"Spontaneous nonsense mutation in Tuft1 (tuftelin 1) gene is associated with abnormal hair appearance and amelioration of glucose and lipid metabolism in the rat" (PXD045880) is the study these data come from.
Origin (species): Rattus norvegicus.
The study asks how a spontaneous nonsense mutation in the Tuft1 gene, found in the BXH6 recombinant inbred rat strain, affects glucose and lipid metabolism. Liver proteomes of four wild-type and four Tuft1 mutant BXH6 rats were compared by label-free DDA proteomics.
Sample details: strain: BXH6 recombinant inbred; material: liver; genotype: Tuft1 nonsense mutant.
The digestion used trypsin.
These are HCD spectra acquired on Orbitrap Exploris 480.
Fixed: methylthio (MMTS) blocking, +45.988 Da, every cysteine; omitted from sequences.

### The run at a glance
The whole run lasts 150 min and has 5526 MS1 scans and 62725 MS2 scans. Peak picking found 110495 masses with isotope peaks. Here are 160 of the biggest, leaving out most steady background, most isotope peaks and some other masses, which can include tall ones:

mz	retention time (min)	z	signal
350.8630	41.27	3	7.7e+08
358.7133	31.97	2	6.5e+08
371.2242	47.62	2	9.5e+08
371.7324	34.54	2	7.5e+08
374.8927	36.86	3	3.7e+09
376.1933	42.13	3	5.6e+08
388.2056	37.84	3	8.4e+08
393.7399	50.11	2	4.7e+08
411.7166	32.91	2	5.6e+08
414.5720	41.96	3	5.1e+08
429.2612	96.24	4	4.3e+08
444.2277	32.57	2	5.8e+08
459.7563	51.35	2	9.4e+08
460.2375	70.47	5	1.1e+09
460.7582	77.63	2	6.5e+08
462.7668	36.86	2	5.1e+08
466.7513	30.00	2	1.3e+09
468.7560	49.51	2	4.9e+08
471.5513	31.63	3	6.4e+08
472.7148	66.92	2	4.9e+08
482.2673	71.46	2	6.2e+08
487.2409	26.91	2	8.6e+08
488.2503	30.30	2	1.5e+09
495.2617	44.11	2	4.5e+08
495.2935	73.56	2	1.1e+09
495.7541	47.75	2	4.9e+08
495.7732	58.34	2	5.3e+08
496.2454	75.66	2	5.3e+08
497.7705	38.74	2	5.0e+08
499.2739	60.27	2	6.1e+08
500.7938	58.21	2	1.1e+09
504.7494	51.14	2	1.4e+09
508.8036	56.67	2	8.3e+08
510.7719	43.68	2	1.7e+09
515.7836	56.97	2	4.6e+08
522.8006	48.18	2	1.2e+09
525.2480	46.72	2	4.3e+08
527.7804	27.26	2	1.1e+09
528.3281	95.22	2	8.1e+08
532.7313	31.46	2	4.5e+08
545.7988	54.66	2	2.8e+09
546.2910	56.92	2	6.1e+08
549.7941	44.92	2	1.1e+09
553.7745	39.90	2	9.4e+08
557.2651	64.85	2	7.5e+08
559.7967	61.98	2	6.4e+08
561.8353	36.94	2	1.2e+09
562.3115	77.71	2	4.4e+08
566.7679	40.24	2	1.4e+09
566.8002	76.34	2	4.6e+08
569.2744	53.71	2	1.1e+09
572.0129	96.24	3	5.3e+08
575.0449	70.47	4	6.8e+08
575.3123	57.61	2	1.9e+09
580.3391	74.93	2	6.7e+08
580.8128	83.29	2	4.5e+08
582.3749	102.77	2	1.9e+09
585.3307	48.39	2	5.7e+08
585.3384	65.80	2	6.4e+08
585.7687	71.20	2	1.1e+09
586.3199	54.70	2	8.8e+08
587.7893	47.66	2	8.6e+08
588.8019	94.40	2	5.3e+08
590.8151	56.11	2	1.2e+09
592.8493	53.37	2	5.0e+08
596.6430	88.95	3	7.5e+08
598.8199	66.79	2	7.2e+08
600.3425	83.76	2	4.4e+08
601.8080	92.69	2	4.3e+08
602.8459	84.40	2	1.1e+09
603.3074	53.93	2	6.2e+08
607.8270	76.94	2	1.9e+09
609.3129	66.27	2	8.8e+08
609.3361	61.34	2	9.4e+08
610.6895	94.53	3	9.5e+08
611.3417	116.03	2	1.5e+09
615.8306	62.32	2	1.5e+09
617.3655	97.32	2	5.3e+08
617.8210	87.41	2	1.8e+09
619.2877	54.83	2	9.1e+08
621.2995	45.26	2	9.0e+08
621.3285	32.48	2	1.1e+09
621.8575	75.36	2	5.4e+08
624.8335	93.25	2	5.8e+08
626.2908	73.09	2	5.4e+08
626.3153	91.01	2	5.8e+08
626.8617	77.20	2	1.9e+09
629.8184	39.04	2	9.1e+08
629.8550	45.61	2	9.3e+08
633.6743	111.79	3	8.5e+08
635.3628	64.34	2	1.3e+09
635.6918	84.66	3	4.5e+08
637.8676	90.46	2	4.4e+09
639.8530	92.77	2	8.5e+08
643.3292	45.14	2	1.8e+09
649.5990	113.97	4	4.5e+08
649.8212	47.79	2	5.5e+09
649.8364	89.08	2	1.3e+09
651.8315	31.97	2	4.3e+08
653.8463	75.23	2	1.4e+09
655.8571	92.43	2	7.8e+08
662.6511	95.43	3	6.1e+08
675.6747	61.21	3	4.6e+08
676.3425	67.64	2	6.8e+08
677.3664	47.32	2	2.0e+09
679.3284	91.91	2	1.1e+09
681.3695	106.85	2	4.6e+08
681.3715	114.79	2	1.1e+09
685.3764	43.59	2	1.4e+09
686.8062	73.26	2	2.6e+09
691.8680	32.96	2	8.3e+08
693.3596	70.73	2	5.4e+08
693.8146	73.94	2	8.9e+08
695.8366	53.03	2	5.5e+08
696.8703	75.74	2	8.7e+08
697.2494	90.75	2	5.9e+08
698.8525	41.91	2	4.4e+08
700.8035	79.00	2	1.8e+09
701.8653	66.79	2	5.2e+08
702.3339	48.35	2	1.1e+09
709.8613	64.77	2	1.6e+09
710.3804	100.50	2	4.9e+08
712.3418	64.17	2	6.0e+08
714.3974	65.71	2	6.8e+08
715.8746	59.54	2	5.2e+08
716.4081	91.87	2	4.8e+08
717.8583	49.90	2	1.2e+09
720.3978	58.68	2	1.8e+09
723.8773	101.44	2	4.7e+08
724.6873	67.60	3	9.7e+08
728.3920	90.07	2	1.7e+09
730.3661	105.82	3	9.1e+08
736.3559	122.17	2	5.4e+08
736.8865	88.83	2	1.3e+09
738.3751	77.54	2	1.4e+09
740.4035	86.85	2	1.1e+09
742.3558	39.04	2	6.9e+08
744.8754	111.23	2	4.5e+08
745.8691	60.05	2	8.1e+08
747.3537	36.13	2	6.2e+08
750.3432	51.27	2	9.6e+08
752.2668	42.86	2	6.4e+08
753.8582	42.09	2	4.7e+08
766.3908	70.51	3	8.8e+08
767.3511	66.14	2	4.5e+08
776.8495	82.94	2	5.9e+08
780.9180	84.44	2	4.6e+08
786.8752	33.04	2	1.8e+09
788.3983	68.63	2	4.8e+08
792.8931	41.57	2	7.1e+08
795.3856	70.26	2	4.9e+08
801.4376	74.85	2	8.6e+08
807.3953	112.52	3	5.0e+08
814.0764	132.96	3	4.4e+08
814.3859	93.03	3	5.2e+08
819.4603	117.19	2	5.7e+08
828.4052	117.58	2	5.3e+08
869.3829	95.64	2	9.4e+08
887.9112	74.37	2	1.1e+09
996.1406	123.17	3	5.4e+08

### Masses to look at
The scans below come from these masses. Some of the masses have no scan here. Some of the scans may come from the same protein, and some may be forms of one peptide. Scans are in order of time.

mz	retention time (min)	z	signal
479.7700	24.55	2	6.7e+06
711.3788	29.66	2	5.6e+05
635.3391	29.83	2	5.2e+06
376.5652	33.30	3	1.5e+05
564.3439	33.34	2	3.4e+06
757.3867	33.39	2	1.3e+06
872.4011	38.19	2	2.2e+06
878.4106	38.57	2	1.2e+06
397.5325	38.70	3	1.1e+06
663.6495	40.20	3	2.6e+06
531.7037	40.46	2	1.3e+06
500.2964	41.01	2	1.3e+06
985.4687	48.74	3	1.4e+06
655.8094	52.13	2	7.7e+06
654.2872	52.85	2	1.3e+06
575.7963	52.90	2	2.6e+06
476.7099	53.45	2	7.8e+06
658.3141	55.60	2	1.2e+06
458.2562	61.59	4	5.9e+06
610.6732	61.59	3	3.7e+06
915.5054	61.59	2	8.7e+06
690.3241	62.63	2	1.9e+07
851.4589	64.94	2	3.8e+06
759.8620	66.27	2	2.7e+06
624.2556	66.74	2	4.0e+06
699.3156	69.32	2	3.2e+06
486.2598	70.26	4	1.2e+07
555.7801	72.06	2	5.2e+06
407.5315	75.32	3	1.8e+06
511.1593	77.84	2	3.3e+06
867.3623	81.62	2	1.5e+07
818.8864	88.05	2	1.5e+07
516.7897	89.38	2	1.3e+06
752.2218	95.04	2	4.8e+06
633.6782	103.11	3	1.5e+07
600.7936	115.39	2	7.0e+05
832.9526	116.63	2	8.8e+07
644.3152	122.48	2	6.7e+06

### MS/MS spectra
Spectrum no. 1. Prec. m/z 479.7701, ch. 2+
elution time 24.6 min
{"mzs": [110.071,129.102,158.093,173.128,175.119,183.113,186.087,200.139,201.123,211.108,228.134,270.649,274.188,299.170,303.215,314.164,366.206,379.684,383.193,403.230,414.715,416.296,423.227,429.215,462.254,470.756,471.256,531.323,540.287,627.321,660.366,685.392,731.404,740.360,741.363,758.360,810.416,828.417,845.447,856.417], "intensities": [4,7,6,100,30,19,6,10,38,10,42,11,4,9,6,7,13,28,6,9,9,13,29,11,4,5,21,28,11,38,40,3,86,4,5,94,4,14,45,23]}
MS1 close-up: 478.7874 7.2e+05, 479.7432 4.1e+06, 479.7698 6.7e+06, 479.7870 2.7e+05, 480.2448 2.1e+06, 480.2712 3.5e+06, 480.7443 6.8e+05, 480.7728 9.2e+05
Likeliest peptide: LNAEDIKR
Probability correct: 99%
From: ATP-citrate synthase (Acly, P16638)
Ions assigned:
mz,ion
175.12,y1
303.22,y2
416.30,y3
531.32,y4
660.37,y5
731.40,y6
366.21,y6++
845.45,y7
423.23,y7++
228.13,b2
299.17,b3
158.09,y1-NH3
828.42,y7-NH3
414.72,y7-NH3++
211.11,b2-NH3
200.14,a2
471.26,p-NH3++
186.09,int(NA)

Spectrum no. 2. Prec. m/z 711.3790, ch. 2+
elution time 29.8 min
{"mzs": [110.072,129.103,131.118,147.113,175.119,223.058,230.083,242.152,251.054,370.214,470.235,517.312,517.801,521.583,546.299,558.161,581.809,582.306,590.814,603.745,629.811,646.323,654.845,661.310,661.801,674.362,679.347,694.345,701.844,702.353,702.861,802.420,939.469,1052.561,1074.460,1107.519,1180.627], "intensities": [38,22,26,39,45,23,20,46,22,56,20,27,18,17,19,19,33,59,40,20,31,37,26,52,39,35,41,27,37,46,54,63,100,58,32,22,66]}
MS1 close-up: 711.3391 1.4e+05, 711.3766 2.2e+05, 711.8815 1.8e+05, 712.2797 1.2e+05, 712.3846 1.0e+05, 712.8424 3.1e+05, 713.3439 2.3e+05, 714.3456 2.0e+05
Likeliest peptide: LQQLHQQELER
Probability correct: 99%
From: GRIP and coiled-coil domain-containing protein 1 (Gcc1, A6IEA5)
Ions assigned:
mz,ion
175.12,y1
546.30,y4
674.36,y5
802.42,y6
939.47,y7
470.24,y7++
1052.56,y8
1180.63,y9
590.81,y9++
654.85,y10++
242.15,b2
370.21,b3
581.81,y9-H2O++
582.31,y9-NH3++
646.32,y10-NH3++
702.86,p-NH3++
110.07,imm. H

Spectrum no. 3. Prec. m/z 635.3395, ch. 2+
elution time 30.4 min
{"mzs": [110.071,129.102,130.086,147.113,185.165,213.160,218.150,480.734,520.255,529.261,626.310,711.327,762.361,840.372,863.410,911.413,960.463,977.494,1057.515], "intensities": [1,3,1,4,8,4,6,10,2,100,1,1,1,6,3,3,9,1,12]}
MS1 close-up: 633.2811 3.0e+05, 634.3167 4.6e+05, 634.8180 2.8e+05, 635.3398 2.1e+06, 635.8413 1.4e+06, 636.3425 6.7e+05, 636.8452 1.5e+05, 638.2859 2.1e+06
Likeliest peptide: VIPPTGQTEEAK
Probability correct: 99%
From: Hypoxia up-regulated protein 1 (Hyou1, Q63617)
Ions assigned:
mz,ion
147.11,y1
218.15,y2
762.36,y7
863.41,y8
960.46,y9
480.73,y9++
1057.52,y10
529.26,y10++
213.16,b2
129.10,y1-H2O
130.09,y1-NH3
520.26,y10-H2O++
185.17,a2

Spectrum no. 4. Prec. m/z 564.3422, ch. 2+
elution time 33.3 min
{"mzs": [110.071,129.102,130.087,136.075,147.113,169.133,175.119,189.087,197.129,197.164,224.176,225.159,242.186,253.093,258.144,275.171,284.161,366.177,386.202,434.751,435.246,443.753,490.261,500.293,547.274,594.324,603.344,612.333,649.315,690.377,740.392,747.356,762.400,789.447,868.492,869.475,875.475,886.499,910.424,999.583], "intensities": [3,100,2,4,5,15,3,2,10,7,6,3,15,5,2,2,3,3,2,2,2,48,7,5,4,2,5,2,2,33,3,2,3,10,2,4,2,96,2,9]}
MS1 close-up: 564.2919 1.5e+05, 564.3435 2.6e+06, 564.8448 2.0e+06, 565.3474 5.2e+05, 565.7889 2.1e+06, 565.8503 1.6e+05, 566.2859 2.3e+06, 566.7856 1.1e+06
Likeliest peptide: KLPVSLSQQK
Probability correct: 99%
From: Peroxisomal membrane protein PEX16 (Pex16, A0A0G2JWT6)
Ions assigned:
mz,ion
147.11,y1
275.17,y2
490.26,y4
603.34,y5
690.38,y6
789.45,y7
886.50,y8
443.75,y8++
999.58,y9
500.29,y9++
242.19,b2
129.10,y1-H2O
130.09,y1-NH3
258.14,y2-NH3
386.20,y3-NH3
868.49,y8-H2O
869.48,y8-NH3
434.75,y8-H2O++
224.18,b2-H2O
225.16,b2-NH3
169.13,int(PV-CO)
197.13,int(PV)
284.16,int(PVS)
612.33,int(PVSLSQ)

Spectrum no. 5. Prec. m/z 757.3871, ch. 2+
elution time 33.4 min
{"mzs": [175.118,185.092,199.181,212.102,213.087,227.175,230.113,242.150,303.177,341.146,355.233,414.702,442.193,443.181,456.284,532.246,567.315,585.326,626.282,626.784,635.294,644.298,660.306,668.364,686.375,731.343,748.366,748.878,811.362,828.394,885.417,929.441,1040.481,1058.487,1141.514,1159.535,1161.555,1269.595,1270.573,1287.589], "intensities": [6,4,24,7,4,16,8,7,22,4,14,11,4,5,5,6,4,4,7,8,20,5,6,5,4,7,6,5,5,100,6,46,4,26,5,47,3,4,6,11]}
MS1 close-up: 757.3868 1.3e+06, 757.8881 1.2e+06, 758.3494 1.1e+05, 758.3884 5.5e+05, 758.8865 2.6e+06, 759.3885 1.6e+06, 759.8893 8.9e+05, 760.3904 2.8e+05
Likeliest peptide: LLQTETPAQNDQR
Probability correct: 99%
From: Major facilitator superfamily domain containing 4B2 like 2 (Mfsd4b3, M0RAV5)
Ions assigned:
mz,ion
175.12,y1
303.18,y2
532.25,y4
660.31,y5
731.34,y6
828.39,y7
414.70,y7++
929.44,y8
1058.49,y9
1159.54,y10
1287.59,y11
644.30,y11++
227.18,b2
355.23,b3
456.28,b4
585.33,b5
686.38,b6
811.36,y7-NH3
1040.48,y9-H2O
1141.51,y10-H2O
1270.57,y11-NH3
635.29,y11-H2O++
567.32,b5-H2O
668.36,b6-H2O
199.18,a2
748.88,p-NH3++
212.10,int(QT-H2O)
230.11,int(QT)
242.15,int(LQ)

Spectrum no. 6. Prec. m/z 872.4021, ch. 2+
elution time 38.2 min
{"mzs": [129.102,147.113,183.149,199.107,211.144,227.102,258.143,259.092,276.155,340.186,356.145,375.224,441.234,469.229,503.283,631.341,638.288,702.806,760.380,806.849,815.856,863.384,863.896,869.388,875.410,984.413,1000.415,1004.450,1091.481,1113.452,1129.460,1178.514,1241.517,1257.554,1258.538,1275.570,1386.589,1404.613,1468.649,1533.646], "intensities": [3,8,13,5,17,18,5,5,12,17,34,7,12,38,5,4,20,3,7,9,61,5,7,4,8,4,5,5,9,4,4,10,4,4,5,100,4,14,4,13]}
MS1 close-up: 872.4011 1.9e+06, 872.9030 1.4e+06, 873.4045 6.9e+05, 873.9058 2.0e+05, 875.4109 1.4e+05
Likeliest peptide: LPEEPSSEDEQQVEK
Probability correct: 99%
From: Intersectin-1 (Itsn1, Q9WVE9)
Ions assigned:
mz,ion
147.11,y1
276.16,y2
375.22,y3
503.28,y4
631.34,y5
760.38,y6
875.41,y7
1004.45,y8
1091.48,y9
1178.51,y10
1275.57,y11
638.29,y11++
1404.61,y12
702.81,y12++
1533.65,y13
815.86,y14++
211.14,b2
340.19,b3
469.23,b4
869.39,b8
984.41,b9
1113.45,b10
1241.52,b11
1468.65,b13
129.10,y1-H2O
258.14,y2-H2O
1257.55,y11-H2O
1258.54,y11-NH3
1386.59,y12-H2O
806.85,y14-H2O++
183.15,a2
441.23,a4
199.11,int(PE-CO)
227.10,int(PE)
259.09,int(EE)
356.15,int(PEE)

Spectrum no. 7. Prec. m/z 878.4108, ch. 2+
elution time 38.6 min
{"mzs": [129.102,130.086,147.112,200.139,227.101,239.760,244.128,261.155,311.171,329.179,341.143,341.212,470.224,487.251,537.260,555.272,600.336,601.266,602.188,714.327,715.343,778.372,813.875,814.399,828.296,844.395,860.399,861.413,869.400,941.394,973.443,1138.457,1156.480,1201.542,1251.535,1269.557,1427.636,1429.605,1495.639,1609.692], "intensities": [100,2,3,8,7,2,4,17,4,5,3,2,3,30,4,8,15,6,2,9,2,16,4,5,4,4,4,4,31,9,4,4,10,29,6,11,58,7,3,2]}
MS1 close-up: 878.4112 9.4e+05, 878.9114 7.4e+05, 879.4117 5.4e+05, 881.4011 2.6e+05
Likeliest peptide: EAKPEPMEEDLPENK
Probability correct: 99%
From: Stress-induced-phosphoprotein 1 (Stip1, O35814)
Ions assigned:
mz,ion
147.11,y1
261.16,y2
487.25,y4
600.34,y5
844.40,y7
973.44,y8
1201.54,y10
601.27,y10++
1427.64,y12
714.33,y12++
778.37,y13++
813.88,y14++
329.18,b3
555.27,b5
1156.48,b10
1269.56,b11
1495.64,b13
1609.69,b14
129.10,y1-H2O
130.09,y1-NH3
244.13,y2-NH3
470.22,y4-NH3
311.17,b3-H2O
537.26,b5-H2O
1138.46,b10-H2O
1251.54,b11-H2O
869.40,p-H2O++
200.14,int(AK)
227.10,int(PE)
341.14,int(PEN)

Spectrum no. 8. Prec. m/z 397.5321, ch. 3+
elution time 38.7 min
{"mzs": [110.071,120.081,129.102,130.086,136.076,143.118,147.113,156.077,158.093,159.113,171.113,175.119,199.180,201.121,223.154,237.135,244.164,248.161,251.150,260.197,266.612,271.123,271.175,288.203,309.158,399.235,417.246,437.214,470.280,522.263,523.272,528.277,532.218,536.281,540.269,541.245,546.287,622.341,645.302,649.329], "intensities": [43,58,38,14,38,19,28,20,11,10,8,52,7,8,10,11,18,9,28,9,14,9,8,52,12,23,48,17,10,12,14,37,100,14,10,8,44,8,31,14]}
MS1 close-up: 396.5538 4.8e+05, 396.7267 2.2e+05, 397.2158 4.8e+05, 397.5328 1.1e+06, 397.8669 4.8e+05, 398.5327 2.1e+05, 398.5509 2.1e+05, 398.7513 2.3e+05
Likeliest peptide: MREDLEELR
Probability correct: 99%
From: Cingulin-like 1 (Cgnl1, A0ABK0LKA5)
Ions assigned:
mz,ion
175.12,y1
288.20,y2
417.25,y3
546.29,y4
532.22,b4
266.61,b4++
645.30,b5
158.09,y1-NH3
271.18,y2-NH3
399.24,y3-H2O
528.28,y4-H2O
271.12,b2-NH3

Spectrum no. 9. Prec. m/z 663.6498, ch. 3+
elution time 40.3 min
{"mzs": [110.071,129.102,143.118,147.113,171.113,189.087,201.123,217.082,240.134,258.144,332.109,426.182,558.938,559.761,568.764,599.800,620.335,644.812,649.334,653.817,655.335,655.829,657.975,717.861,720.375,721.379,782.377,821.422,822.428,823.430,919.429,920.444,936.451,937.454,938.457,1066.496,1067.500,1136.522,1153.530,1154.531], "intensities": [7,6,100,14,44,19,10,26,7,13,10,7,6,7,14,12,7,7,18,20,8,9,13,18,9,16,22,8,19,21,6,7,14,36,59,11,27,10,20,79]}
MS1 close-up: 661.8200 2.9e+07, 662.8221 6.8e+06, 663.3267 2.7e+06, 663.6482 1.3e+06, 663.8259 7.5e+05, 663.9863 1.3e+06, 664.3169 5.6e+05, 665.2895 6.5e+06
Likeliest peptide: (pyro)-QWQEHVQQEEQQRPR
Probability correct: 90%
From: Intersectin-1 (Itsn1, Q9WVE9)
Ions assigned:
mz,ion
599.80,y9++
649.33,y10++
717.86,y11++
782.38,y12++
426.18,b3
657.98,p-NH3+++
110.07,imm. H

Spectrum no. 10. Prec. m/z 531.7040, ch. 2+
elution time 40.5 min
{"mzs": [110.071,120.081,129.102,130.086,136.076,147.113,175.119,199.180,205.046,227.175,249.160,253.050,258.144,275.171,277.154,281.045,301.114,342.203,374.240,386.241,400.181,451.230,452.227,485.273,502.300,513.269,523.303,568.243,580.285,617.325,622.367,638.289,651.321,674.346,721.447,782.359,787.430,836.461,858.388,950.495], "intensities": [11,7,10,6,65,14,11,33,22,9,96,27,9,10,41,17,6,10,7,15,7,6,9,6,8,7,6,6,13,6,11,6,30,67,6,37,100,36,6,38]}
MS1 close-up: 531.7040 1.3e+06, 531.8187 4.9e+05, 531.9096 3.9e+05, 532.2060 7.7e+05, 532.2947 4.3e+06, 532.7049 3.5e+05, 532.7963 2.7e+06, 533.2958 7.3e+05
Likeliest peptide: CMMAQYNR
Probability correct: 99%
From: Stress-induced-phosphoprotein 1 (Stip1, O35814)
Ions assigned:
mz,ion
175.12,y1
452.23,y3
580.29,y4
651.32,y5
782.36,y6
281.05,b2
253.05,a2
136.08,imm. Y
Apparently also in the isolation window: IYIGDQVQK (2+, m/z 532.29): y1 147.11, y2 275.17, b2 277.15, y3 374.24, y4 502.30, y5 617.33, y6 674.35, y7 787.43, y8 950.50

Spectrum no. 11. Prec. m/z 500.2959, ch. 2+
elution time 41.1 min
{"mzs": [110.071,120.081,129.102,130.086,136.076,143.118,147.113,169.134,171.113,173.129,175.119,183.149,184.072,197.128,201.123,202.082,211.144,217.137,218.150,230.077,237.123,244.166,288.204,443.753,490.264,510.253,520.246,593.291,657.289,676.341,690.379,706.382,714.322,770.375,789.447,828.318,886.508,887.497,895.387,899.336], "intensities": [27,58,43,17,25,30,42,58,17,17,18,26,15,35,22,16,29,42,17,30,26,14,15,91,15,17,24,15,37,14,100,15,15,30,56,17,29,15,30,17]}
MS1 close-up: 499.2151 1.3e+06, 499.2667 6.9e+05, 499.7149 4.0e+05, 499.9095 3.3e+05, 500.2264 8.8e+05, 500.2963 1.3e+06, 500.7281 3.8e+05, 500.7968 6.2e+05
Relative to scan 4, this peptide measures about 128.09 Da lighter. The peaks in common include scan 4's y1, y4, y6, y7, y8 and y8++.
Likeliest peptide: LPVSLSQQK
Probability correct: 99%
From: Peroxisomal membrane protein PEX16 (Pex16, A0A0G2JWT6)
Ions assigned:
mz,ion
147.11,y1
490.26,y4
690.38,y6
789.45,y7
886.51,y8
443.75,y8++
211.14,b2
129.10,y1-H2O
130.09,y1-NH3
237.12,y4-NH3++
183.15,a2

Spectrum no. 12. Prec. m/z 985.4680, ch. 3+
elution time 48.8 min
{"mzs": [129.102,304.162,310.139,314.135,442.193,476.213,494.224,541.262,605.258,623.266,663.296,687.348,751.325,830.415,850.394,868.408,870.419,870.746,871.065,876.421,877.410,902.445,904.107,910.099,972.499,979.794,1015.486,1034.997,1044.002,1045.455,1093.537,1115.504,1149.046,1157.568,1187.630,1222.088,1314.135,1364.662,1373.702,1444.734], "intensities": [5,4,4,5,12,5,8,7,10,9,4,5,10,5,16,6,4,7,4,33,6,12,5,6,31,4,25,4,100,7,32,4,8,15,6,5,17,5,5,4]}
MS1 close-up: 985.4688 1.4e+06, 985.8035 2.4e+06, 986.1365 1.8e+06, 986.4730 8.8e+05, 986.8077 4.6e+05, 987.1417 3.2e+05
Likeliest peptide: EPTPSEQVGPEGSGSAAGESKPVLTEEER
Probability correct: 99%
From: UBX domain protein 1 (Ubxn1, A0ABK0LS20)
Ions assigned:
mz,ion
304.16,y2
663.30,y5
972.50,y8
1187.63,y10
1373.70,y12
687.35,y12++
1444.73,y13
830.42,y16++
902.45,y18++
1015.49,y20++
1044.00,y21++
1093.54,y22++
1157.57,y23++
1222.09,y24++
1314.14,y26++
876.42,y26+++
1364.66,y27++
910.10,y27+++
868.41,b8
1035.00,y21-H2O++
1149.05,y23-NH3++
310.14,b3-H2O
494.22,b5-H2O
623.27,b6-H2O
751.33,b7-H2O
850.39,b8-H2O
979.79,p-NH3+++
314.14,int(PSE)
442.19,int(PSEQ)
541.26,int(PSEQV)

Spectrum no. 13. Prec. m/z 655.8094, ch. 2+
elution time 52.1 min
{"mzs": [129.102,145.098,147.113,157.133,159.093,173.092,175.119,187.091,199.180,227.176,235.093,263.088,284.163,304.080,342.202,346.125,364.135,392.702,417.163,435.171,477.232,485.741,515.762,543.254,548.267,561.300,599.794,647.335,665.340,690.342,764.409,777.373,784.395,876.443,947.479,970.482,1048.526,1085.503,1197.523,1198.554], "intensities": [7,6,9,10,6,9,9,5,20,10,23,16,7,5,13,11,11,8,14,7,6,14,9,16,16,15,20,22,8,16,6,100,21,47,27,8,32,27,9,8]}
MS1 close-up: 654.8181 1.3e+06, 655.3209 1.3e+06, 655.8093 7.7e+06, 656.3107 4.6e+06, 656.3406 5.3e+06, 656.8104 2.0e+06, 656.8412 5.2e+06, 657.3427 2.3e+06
Likeliest peptide: LCTAVSESEVAR
Probability correct: 99%
From: Mitochondrial-processing peptidase subunit beta (Pmpcb, Q03346)
Ions assigned:
mz,ion
175.12,y1
561.30,y5
690.34,y6
777.37,y7
876.44,y8
947.48,y9
1048.53,y10
1197.52,y11
263.09,b2
364.14,b3
435.17,b4
515.76,y10-H2O++
346.13,b3-H2O
417.16,b4-H2O
235.09,a2
145.10,int(TA-CO)
173.09,int(TA)

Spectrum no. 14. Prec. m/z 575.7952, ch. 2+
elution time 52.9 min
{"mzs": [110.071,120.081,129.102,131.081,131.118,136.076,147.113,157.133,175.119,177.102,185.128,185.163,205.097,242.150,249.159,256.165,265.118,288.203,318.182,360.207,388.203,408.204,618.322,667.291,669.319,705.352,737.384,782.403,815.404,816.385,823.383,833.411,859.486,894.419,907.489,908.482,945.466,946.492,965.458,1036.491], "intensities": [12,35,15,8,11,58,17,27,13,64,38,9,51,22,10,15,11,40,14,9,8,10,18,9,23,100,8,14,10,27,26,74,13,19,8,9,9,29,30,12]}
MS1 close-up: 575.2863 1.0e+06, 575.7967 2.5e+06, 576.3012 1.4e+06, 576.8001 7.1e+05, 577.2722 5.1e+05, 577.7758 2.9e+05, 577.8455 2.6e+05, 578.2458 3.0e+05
Likeliest peptide: GFLQSNTDLR
Probability correct: 99%
From: RGD1565685 protein (Cxhxorf38, B1WBZ6)
Ions assigned:
mz,ion
175.12,y1
288.20,y2
618.32,y5
705.35,y6
833.41,y7
946.49,y8
205.10,b2
318.18,b3
815.40,y7-H2O
816.39,y7-NH3
408.20,y7-H2O++
177.10,a2
242.15,int(LQ)
120.08,imm. F

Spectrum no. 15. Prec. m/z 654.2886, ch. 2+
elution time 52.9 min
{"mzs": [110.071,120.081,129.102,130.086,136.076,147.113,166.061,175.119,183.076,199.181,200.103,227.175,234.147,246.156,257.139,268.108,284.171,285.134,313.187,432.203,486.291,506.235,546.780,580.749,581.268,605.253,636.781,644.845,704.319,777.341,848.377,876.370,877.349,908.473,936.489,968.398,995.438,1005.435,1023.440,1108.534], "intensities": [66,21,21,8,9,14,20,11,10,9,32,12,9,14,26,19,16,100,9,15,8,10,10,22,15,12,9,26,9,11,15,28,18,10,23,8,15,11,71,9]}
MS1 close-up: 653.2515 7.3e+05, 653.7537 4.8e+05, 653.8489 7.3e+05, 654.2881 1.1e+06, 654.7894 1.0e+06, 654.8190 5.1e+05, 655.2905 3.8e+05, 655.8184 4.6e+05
Likeliest peptide: FHFGDSLCAHK
Probability correct: 99%
From: Mitochondrial-processing peptidase subunit beta (Pmpcb, Q03346)
Ions assigned:
mz,ion
147.11,y1
284.17,y2
704.32,y6
876.37,y8
1023.44,y9
580.75,y10++
285.13,b2
432.20,b3
129.10,y1-H2O
130.09,y1-NH3
1005.44,y9-H2O
257.14,a2
110.07,imm. H
120.08,imm. F

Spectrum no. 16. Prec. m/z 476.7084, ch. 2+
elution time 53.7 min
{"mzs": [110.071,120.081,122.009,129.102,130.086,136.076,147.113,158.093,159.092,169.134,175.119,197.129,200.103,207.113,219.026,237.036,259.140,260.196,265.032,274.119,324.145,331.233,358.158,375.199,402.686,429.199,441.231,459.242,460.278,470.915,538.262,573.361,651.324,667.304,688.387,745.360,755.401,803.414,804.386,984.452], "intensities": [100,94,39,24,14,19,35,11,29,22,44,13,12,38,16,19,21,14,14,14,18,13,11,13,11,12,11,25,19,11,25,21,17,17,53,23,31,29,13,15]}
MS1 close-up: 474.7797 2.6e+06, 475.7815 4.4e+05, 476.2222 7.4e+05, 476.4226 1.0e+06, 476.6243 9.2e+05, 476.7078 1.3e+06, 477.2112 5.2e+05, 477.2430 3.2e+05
Likeliest peptide: CDDLEALK
Probability correct: 99%
From: Integrin beta-1 (Itgb1, P49134)
Ions assigned:
mz,ion
147.11,y1
260.20,y2
331.23,y3
460.28,y4
573.36,y5
688.39,y6
803.41,y7
265.03,b2
129.10,y1-H2O
130.09,y1-NH3
122.01,a1
237.04,a2
358.16,int(DLE)
429.20,int(DLEA)

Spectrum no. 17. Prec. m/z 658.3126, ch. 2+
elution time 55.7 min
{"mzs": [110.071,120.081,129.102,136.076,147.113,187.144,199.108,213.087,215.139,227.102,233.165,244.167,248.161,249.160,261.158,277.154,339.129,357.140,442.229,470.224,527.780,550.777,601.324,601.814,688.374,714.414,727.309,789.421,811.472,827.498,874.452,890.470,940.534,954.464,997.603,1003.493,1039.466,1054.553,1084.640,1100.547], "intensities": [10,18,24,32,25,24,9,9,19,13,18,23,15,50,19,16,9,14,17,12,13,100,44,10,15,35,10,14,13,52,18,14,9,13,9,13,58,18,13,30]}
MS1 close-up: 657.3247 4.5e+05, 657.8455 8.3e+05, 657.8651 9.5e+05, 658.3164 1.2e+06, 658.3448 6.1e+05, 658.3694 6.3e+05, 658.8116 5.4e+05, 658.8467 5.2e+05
Likeliest peptide: YICTTSAIQNR
Probability correct: 90%
From: ATP-citrate synthase (Acly, P16638)
Ions assigned:
mz,ion
688.37,y6
789.42,y7
890.47,y8
1039.47,y9
277.15,b2
249.16,a2
136.08,imm. Y
Apparently also in the isolation window: ETSGIILSQAAPK (2+, m/z 657.87): y1 147.11, y2 244.17, y7 714.41, y8 827.50, y10 997.60, y11 1084.64

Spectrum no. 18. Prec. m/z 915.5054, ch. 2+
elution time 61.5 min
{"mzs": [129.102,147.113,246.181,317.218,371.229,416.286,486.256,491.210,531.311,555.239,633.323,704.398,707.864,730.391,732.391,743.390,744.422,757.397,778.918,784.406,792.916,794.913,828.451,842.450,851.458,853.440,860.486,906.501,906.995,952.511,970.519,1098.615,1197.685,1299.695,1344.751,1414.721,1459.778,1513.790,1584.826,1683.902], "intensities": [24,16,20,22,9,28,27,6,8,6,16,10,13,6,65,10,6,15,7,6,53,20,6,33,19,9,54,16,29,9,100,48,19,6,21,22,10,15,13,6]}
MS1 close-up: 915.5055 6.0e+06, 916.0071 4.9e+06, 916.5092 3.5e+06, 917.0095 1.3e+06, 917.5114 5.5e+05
Likeliest peptide: KLEDFVKPENVDVAVK
Probability correct: 99%
From: Squalene synthase (Fdft1, Q02769)
Ions assigned:
mz,ion
147.11,y1
246.18,y2
317.22,y3
416.29,y4
531.31,y5
744.42,y7
970.52,y9
1098.62,y10
1197.69,y11
1344.75,y12
1459.78,y13
730.39,y13++
794.91,y14++
851.46,y15++
371.23,b3
486.26,b4
633.32,b5
732.39,b6
860.49,b7
1299.70,b11
1414.72,b12
707.86,b12++
1513.79,b13
757.40,b13++
1584.83,b14
792.92,b14++
1683.90,b15
842.45,b15++
129.10,y1-H2O
952.51,y9-H2O
784.41,b14-NH3++
704.40,a6
906.50,p-H2O++
907.00,p-NH3++
491.21,int(EDFV)
555.24,int(PENVD)

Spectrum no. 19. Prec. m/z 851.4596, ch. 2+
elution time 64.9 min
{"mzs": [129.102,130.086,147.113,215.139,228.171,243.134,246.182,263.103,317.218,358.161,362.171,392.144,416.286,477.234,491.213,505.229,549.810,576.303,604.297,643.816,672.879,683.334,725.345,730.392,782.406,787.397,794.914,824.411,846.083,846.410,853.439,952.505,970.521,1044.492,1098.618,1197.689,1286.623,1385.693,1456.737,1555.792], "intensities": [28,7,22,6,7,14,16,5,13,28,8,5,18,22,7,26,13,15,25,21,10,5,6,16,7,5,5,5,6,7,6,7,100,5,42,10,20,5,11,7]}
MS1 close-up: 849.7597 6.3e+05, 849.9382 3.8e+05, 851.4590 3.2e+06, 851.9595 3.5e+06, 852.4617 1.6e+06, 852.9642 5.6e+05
Against scan 18, the neutral mass is about 128.09 Da lighter. Recurring here: scan 18's y2, y3, y4, y9, y10, y11, y13++ and y14++. Moved by the same mass: that scan's b3 to 243.13 (b2 here), b4 to 358.16 (b3 here), b5 to 505.23 (b4 here), b6 to 604.30 (b5 here), b12 to 1286.62 (b11 here).
Likeliest peptide: LEDFVKPENVDVAVK
Probability correct: 99%
From: Squalene synthase (Fdft1, Q02769)
Ions assigned:
mz,ion
147.11,y1
246.18,y2
317.22,y3
416.29,y4
970.52,y9
1098.62,y10
549.81,y10++
1197.69,y11
672.88,y12++
730.39,y13++
794.91,y14++
243.13,b2
358.16,b3
505.23,b4
604.30,b5
1286.62,b11
643.82,b11++
1385.69,b12
1456.74,b13
1555.79,b14
129.10,y1-H2O
130.09,y1-NH3
228.17,y2-H2O
952.51,y9-H2O
215.14,a2
477.23,a4
576.30,a5
263.10,int(DF)
362.17,int(DFV)
392.14,int(EDF)
491.21,int(EDFV)

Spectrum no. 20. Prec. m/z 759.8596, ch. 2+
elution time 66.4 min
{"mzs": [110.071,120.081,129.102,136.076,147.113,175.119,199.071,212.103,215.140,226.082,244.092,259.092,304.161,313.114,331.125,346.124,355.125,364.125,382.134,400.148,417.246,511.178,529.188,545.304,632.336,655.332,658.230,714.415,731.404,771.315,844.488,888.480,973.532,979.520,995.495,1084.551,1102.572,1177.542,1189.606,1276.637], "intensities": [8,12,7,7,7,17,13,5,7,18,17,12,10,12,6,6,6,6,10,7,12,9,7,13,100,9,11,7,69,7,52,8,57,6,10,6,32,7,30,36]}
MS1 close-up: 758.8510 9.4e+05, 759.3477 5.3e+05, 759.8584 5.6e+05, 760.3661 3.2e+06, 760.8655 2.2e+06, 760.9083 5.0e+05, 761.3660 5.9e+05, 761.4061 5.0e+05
Likeliest peptide: EEMDGAQAELNALK
Probability correct: 60%
Could also be: something unlisted (confidence 40%)
From: Tumor susceptibility gene 101 protein (Tsg101, Q6IRE4), if the peptide is right
Ions assigned:
mz,ion
147.11,y1
259.09,b2
129.10,y1-H2O

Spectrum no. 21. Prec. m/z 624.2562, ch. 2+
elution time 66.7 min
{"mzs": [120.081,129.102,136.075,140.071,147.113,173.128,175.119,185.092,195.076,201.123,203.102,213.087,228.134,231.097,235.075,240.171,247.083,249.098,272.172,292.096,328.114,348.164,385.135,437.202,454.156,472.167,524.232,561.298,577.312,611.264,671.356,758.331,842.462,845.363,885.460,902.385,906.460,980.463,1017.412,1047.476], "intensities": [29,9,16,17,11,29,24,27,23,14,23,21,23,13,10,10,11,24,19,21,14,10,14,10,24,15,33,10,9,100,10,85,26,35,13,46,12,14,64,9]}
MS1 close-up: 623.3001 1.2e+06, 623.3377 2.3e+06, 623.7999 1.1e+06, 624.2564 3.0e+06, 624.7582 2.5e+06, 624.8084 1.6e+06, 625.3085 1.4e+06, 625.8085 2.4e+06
Likeliest peptide: ETDGSFSSCLR
Probability correct: 99%
From: Solute carrier family 22 member 7 (Slc22a7, Q5RLM2)
Ions assigned:
mz,ion
175.12,y1
437.20,y3
524.23,y4
611.26,y5
758.33,y6
845.36,y7
902.39,y8
1017.41,y9
231.10,b2
213.09,b2-H2O
328.11,b3-H2O
385.14,b4-H2O
472.17,b5-H2O
203.10,a2
120.08,imm. F

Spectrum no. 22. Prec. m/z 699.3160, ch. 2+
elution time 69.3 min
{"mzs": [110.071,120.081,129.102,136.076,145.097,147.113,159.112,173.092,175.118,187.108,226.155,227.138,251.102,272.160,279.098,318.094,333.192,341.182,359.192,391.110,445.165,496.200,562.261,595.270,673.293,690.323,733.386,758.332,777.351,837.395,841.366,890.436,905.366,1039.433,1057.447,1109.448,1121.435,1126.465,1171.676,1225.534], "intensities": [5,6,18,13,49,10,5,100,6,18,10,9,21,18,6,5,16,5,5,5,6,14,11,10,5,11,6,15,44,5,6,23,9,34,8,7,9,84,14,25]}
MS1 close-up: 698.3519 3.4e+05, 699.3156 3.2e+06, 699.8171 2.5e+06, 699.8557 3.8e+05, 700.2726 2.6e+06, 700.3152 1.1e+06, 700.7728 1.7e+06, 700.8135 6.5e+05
Likeliest peptide: TAVSCLSQNDWK
Probability correct: 99%
From: DCN1-like protein (Dcun1d1, A0A8I5ZYZ4)
Ions assigned:
mz,ion
147.11,y1
333.19,y2
562.26,y4
690.32,y5
777.35,y6
890.44,y7
1039.43,y8
1126.47,y9
1225.53,y10
173.09,b2
272.16,b3
359.19,b4
129.10,y1-H2O
673.29,y5-NH3
1109.45,y9-NH3
341.18,b4-H2O
145.10,a2
159.11,int(VS-CO)
187.11,int(VS)
445.17,int(SQND)
Apparently also in the isolation window: DYSEM(ox)YVTCAR (2+, m/z 700.27): y1 175.12, b2 279.10, y4 496.20, y5 595.27, y6 758.33, y7 905.37, y9 1121.44

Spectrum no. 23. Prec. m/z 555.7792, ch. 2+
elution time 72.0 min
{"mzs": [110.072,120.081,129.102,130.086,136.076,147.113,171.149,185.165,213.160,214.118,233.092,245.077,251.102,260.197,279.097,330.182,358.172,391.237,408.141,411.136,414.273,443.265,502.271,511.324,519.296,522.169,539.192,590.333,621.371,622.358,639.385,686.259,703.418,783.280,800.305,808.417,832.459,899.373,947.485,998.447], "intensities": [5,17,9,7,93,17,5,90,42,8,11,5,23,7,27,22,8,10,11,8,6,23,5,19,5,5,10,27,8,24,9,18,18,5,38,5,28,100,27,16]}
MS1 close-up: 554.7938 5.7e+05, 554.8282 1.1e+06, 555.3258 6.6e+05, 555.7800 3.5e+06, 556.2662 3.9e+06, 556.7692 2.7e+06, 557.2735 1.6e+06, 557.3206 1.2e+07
Likeliest peptide: YDELAQMLK
Probability correct: 99%
From: Monoglyceride lipase (Mgll, Q8R431)
Ions assigned:
mz,ion
147.11,y1
260.20,y2
391.24,y3
519.30,y4
590.33,y5
703.42,y6
832.46,y7
947.49,y8
279.10,b2
408.14,b3
129.10,y1-H2O
130.09,y1-NH3
502.27,y4-NH3
251.10,a2
136.08,imm. Y
Apparently also in the isolation window: LVVNFQCDK (2+, m/z 556.27): b2 213.16, y3 411.14, y4 539.19, y5 686.26, y6 800.31, y7 899.37, y8 998.45

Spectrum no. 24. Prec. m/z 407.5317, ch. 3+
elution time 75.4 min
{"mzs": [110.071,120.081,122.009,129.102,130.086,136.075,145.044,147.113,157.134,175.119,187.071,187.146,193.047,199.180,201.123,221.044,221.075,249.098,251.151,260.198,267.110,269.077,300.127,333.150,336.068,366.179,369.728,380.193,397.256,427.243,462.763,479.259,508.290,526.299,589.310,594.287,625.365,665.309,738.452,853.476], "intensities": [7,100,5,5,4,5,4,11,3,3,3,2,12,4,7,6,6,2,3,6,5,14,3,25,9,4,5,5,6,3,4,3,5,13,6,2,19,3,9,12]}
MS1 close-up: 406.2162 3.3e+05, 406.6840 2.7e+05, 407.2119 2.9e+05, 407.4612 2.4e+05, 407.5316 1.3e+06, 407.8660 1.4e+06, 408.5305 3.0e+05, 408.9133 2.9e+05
Likeliest peptide: FCADLVEHLK
Probability correct: 99%
From: Phosphoribosyl transferase domain containing 1 (Prtfdc1, A0ABK0LLE0)
Ions assigned:
mz,ion
147.11,y1
260.20,y2
397.26,y3
526.30,y4
625.37,y5
738.45,y6
369.73,y6++
853.48,y7
427.24,y7++
462.76,y8++
129.10,y1-H2O
130.09,y1-NH3
508.29,y4-H2O
269.08,a2
187.07,int(AD)
249.10,int(EH-H2O)
251.15,int(HL)
267.11,int(EH)
336.07,int(CAD)
366.18,int(VEH)
380.19,int(EHL)
479.26,int(LVEH)
110.07,imm. H
120.08,imm. F

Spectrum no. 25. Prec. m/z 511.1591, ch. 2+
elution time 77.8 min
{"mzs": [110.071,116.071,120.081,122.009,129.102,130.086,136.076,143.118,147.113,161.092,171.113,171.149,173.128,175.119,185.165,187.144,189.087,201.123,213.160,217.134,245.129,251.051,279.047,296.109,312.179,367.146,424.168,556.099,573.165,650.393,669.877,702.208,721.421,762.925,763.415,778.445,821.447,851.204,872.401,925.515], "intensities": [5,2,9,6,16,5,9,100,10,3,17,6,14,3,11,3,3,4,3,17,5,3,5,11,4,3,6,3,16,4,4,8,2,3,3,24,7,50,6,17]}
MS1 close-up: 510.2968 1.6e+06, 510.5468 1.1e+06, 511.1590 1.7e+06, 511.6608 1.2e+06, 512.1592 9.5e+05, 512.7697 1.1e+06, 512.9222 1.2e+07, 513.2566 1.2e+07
Likeliest peptide: GICECGACK
Probability correct: 99%
From: Integrin beta-1 (Itgb1, P49134)
Ions assigned:
mz,ion
147.11,y1
296.11,y2
367.15,y3
424.17,y4
573.17,y5
702.21,y6
851.20,y7
171.11,b2
129.10,y1-H2O
130.09,y1-NH3
143.12,a2
251.05,int(CE-CO)
279.05,int(CE)

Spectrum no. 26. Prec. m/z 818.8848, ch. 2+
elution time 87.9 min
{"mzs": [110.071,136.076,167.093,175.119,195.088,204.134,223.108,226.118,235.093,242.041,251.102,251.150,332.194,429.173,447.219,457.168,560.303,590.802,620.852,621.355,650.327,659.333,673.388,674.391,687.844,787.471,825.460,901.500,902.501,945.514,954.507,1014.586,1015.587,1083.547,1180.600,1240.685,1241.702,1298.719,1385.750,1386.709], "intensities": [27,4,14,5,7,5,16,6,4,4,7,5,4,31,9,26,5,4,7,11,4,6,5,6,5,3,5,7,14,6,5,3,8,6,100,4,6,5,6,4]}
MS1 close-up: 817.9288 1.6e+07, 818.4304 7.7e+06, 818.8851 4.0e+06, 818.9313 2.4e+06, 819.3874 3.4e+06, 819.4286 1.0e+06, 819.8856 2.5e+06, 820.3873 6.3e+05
Likeliest peptide: CLGHPEEFYNLLR
Probability correct: 99%
From: Squalene synthase (Fdft1, Q02769)
Ions assigned:
mz,ion
175.12,y1
825.46,y6
954.51,y7
1083.55,y8
1180.60,y9
590.80,y9++
659.33,y10++
687.84,y11++
457.17,b4
650.33,y10-H2O++
235.09,a2
429.17,a4
167.09,int(GH-CO)
195.09,int(GH)
110.07,imm. H
136.08,imm. Y
Apparently also in the isolation window: SYSGPQIDILIDQGK (2+, m/z 817.43): y2 204.13, b2 251.10, y3 332.19, y4 447.22, y5 560.30, y6 673.39, y8 901.50, y9 1014.59

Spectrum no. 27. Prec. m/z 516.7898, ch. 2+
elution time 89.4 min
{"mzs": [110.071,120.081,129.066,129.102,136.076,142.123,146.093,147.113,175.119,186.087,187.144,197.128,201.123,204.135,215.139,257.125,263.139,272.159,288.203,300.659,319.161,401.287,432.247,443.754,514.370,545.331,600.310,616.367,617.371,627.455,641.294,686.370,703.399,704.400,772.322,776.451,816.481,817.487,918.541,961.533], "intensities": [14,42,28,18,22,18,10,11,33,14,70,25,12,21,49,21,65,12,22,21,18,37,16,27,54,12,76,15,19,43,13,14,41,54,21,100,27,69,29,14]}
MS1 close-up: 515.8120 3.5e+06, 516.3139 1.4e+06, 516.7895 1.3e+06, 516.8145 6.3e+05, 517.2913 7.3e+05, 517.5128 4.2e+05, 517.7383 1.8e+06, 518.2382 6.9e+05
Likeliest peptide: AGQCLLLLR
Probability correct: 99%
From: RGD1565685 protein (Cxhxorf38, B1WBZ6)
Ions assigned:
mz,ion
175.12,y1
288.20,y2
401.29,y3
514.37,y4
627.46,y5
776.45,y6
961.53,y8
129.07,b2
257.13,b3
Apparently also in the isolation window: LTLSALLDGK (2+, m/z 515.81): y1 147.11, y2 204.14, b2 215.14, y3 319.16, y4 432.25, y5 545.33, y6 616.37, y7 703.40, y8 816.48

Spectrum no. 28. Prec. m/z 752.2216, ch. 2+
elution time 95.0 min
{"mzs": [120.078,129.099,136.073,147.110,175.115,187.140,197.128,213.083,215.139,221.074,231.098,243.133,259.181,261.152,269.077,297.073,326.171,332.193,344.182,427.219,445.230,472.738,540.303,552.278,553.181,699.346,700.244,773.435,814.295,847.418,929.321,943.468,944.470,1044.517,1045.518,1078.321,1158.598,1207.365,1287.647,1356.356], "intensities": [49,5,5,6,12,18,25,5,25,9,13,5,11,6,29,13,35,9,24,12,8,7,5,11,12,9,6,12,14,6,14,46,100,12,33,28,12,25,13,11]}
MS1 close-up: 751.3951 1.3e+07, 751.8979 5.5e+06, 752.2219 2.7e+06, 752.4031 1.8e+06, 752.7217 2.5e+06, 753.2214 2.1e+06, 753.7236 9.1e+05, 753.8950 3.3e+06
Likeliest peptide: FCECDNFNCDR
Probability correct: 99%
From: Integrin beta-1 (Itgb1, P49134)
Ions assigned:
mz,ion
553.18,y4
700.24,y5
814.30,y6
929.32,y7
1078.32,y8
1207.37,y9
1356.36,y10
297.07,b2
269.08,a2
120.08,imm. F

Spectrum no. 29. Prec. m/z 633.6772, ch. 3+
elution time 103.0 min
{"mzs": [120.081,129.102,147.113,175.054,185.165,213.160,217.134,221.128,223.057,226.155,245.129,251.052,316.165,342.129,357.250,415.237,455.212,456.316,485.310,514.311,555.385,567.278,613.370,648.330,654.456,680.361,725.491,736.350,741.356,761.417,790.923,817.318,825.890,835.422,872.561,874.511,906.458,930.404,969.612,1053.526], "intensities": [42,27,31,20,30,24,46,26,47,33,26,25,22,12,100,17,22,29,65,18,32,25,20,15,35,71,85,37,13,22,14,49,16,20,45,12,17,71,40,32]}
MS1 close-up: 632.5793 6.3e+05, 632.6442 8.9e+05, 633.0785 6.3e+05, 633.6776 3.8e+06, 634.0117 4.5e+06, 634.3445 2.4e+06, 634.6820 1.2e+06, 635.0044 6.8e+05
Likeliest peptide: TCPKPDELPFAVVVPLK
Probability correct: 99%
From: Beta-2-glycoprotein 1 (Apoh, A6HK92)
Ions assigned:
mz,ion
147.11,y1
357.25,y3
456.32,y4
555.39,y5
654.46,y6
725.49,y7
872.56,y8
969.61,y9
485.31,y9++
251.05,b2
817.32,b7
930.40,b8
129.10,y1-H2O
223.06,a2
217.13,int(PF-CO)
226.16,int(PK)
245.13,int(PF)
316.17,int(PFA)
342.13,int(PDE)
415.24,int(PFAV)
455.21,int(PDEL)
567.28,int(PKPDE)
613.37,int(PFAVVV)
680.36,int(PKPDEL)
120.08,imm. F
Apparently also in the isolation window: IVFAVGNFWGR (2+, m/z 633.35): b2 213.16, y6 736.35, y7 835.42, y8 906.46, y9 1053.53

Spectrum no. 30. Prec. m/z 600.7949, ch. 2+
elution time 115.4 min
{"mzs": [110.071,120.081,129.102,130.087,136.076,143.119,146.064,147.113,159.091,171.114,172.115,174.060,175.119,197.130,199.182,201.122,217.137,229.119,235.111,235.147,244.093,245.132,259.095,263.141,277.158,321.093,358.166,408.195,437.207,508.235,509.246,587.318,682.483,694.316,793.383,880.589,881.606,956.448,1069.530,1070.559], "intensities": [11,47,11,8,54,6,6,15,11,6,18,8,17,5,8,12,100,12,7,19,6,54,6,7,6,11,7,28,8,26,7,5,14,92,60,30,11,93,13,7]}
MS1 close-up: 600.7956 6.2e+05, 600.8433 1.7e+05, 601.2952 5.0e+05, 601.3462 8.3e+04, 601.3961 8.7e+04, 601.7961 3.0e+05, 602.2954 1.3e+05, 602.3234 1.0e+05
Likeliest peptide: MLYVWALCR
Probability correct: 99%
From: Mitochondrial import inner membrane translocase subunit TIM44 (Timm44, O35094)
Ions assigned:
mz,ion
175.12,y1
508.24,y4
694.32,y5
793.38,y6
956.45,y7
1069.53,y8
245.13,b2
408.20,b3
217.14,a2
263.14,int(YV)
136.08,imm. Y
159.09,imm. W

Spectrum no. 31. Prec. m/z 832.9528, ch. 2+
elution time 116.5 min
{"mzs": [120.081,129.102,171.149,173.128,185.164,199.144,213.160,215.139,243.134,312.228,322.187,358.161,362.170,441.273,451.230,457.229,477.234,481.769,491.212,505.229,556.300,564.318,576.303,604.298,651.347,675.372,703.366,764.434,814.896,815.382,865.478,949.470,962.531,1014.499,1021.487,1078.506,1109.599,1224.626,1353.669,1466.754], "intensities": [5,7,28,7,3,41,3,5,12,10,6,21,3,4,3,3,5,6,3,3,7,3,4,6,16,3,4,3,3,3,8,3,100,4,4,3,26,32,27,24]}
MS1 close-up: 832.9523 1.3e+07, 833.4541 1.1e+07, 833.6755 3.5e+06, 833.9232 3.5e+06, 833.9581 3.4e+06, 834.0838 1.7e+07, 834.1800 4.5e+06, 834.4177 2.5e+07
Likeliest peptide: VVLEDFPTISLEFR
Probability correct: 99%
From: Squalene synthase (Fdft1, Q02769)
Ions assigned:
mz,ion
322.19,y2
451.23,y3
564.32,y4
651.35,y5
764.43,y6
865.48,y7
962.53,y8
481.77,y8++
1109.60,y9
1224.63,y10
1353.67,y11
1466.75,y12
199.14,b2
312.23,b3
441.27,b4
556.30,b5
703.37,b6
604.30,y10-NH3++
171.15,a2
675.37,a6
185.16,int(VL-CO)
213.16,int(VL)
215.14,int(TI)
243.13,int(LE)
358.16,int(LED)
457.23,int(VLED)
477.23,int(SLEF)
505.23,int(LEDF)
120.08,imm. F

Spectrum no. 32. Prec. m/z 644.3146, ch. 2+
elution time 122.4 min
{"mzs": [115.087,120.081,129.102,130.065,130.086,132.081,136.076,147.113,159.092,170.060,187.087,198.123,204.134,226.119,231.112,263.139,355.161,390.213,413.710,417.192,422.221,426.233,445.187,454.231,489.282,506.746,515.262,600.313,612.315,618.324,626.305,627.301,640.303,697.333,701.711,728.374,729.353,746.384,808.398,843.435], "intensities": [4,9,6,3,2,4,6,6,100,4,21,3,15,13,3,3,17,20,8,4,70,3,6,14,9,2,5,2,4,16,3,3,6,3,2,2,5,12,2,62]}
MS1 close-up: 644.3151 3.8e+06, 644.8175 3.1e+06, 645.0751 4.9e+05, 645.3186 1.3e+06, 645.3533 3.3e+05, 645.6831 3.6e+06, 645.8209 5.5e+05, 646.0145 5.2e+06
Likeliest peptide: (pyro)-QFWPQEVWGK
Probability correct: 99%
From: Squalene synthase (Fdft1, Q02769)
Ions assigned:
mz,ion
147.11,y1
204.13,y2
390.21,y3
489.28,y4
618.32,y5
746.38,y6
843.44,y7
422.22,y7++
515.26,y8++
445.19,b3
129.10,y1-H2O
130.09,y1-NH3
600.31,y5-H2O
728.37,y6-H2O
729.35,y6-NH3
413.71,y7-NH3++
506.75,y8-NH3++
231.11,a2
417.19,a3
198.12,int(PQ-CO)
226.12,int(PQ)
355.16,int(PQE)
454.23,int(PQEV)
697.33,int(PQEVWG)
120.08,imm. F
159.09,imm. W

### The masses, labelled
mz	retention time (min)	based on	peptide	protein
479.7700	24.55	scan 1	LNAEDIKR	Acly
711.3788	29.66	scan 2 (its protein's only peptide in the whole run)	LQQLHQQELER	Gcc1 (rests on one peptide)
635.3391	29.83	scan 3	VIPPTGQTEEAK	Hyou1
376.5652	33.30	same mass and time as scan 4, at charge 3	KLPVSLSQQK	Pex16
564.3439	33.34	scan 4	KLPVSLSQQK	Pex16
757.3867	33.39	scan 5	LLQTETPAQNDQR	Mfsd4b3
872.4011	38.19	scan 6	LPEEPSSEDEQQVEK	Itsn1
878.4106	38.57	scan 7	EAKPEPMEEDLPENK	Stip1
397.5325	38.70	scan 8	MREDLEELR	Cgnl1
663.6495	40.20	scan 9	(pyro)-QWQEHVQQEEQQRPR	Itsn1
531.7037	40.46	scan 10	CMMAQYNR	Stip1
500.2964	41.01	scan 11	LPVSLSQQK	Pex16
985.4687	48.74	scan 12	EPTPSEQVGPEGSGSAAGESKPVLTEEER	Ubxn1
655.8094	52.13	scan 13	LCTAVSESEVAR	Pmpcb
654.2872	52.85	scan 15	FHFGDSLCAHK	Pmpcb
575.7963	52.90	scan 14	GFLQSNTDLR	Cxhxorf38
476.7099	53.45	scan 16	CDDLEALK	Itgb1
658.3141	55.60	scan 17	YICTTSAIQNR	Acly
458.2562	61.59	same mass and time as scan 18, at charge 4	KLEDFVKPENVDVAVK	Fdft1
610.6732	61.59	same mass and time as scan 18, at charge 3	KLEDFVKPENVDVAVK	Fdft1
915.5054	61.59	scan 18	KLEDFVKPENVDVAVK	Fdft1
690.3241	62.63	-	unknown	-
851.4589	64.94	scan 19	LEDFVKPENVDVAVK	Fdft1
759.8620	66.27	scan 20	EEMDGAQAELNALK (uncertain)	Tsg101, if the peptide is right
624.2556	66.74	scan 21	ETDGSFSSCLR	Slc22a7
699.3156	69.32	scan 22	TAVSCLSQNDWK	Dcun1d1
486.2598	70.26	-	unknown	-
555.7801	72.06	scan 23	YDELAQMLK	Mgll
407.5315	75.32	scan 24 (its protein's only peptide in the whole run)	FCADLVEHLK	Prtfdc1 (rests on one peptide)
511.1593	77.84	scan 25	GICECGACK	Itgb1
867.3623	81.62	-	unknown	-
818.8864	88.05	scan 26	CLGHPEEFYNLLR	Fdft1
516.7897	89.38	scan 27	AGQCLLLLR	Cxhxorf38
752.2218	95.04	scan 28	FCECDNFNCDR	Itgb1
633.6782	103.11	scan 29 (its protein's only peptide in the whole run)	TCPKPDELPFAVVVPLK	Apoh (rests on one peptide)
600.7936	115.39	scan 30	MLYVWALCR	Timm44
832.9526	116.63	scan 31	VVLEDFPTISLEFR	Fdft1
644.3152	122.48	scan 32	(pyro)-QFWPQEVWGK	Fdft1

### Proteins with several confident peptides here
- Scans 1 and 17: 2 peptides of ATP-citrate synthase (Acly, P16638). These scans cover residues 18-28 and 160-167 of its 1100 residues.
- Scans 4 and 11: 2 peptides of Peroxisomal membrane protein PEX16 (Pex16, A0A0G2JWT6). These scans cover residues 72-81 of its 336 residues.
- Scans 6 and 9: 2 peptides of Intersectin-1 (Itsn1, Q9WVE9). These scans cover residues 329-343 and 658-672 of its 1713 residues.
- Scans 7 and 10: 2 peptides of Stress-induced-phosphoprotein 1 (Stip1, O35814). These scans cover residues 208-222 and 471-478 of its 543 residues.
- Scans 13 and 15: 2 peptides of Mitochondrial-processing peptidase subunit beta (Pmpcb, Q03346). These scans cover residues 258-268 and 388-399 of its 489 residues.
- Scans 14 and 27: 2 peptides of RGD1565685 protein (Cxhxorf38, B1WBZ6). These scans cover residues 21-29 and 277-286 of its 320 residues.
- Scans 16, 25 and 28: 3 peptides of Integrin beta-1 (Itgb1, P49134). These scans cover residues 64-71, 553-563 and 612-620 of its 799 residues.
- Scans 18, 19, 26, 31 and 32: 5 peptides of Squalene synthase (Fdft1, Q02769). These scans cover residues 6-18, 120-133, 229-238 and 242-257 of its 416 residues.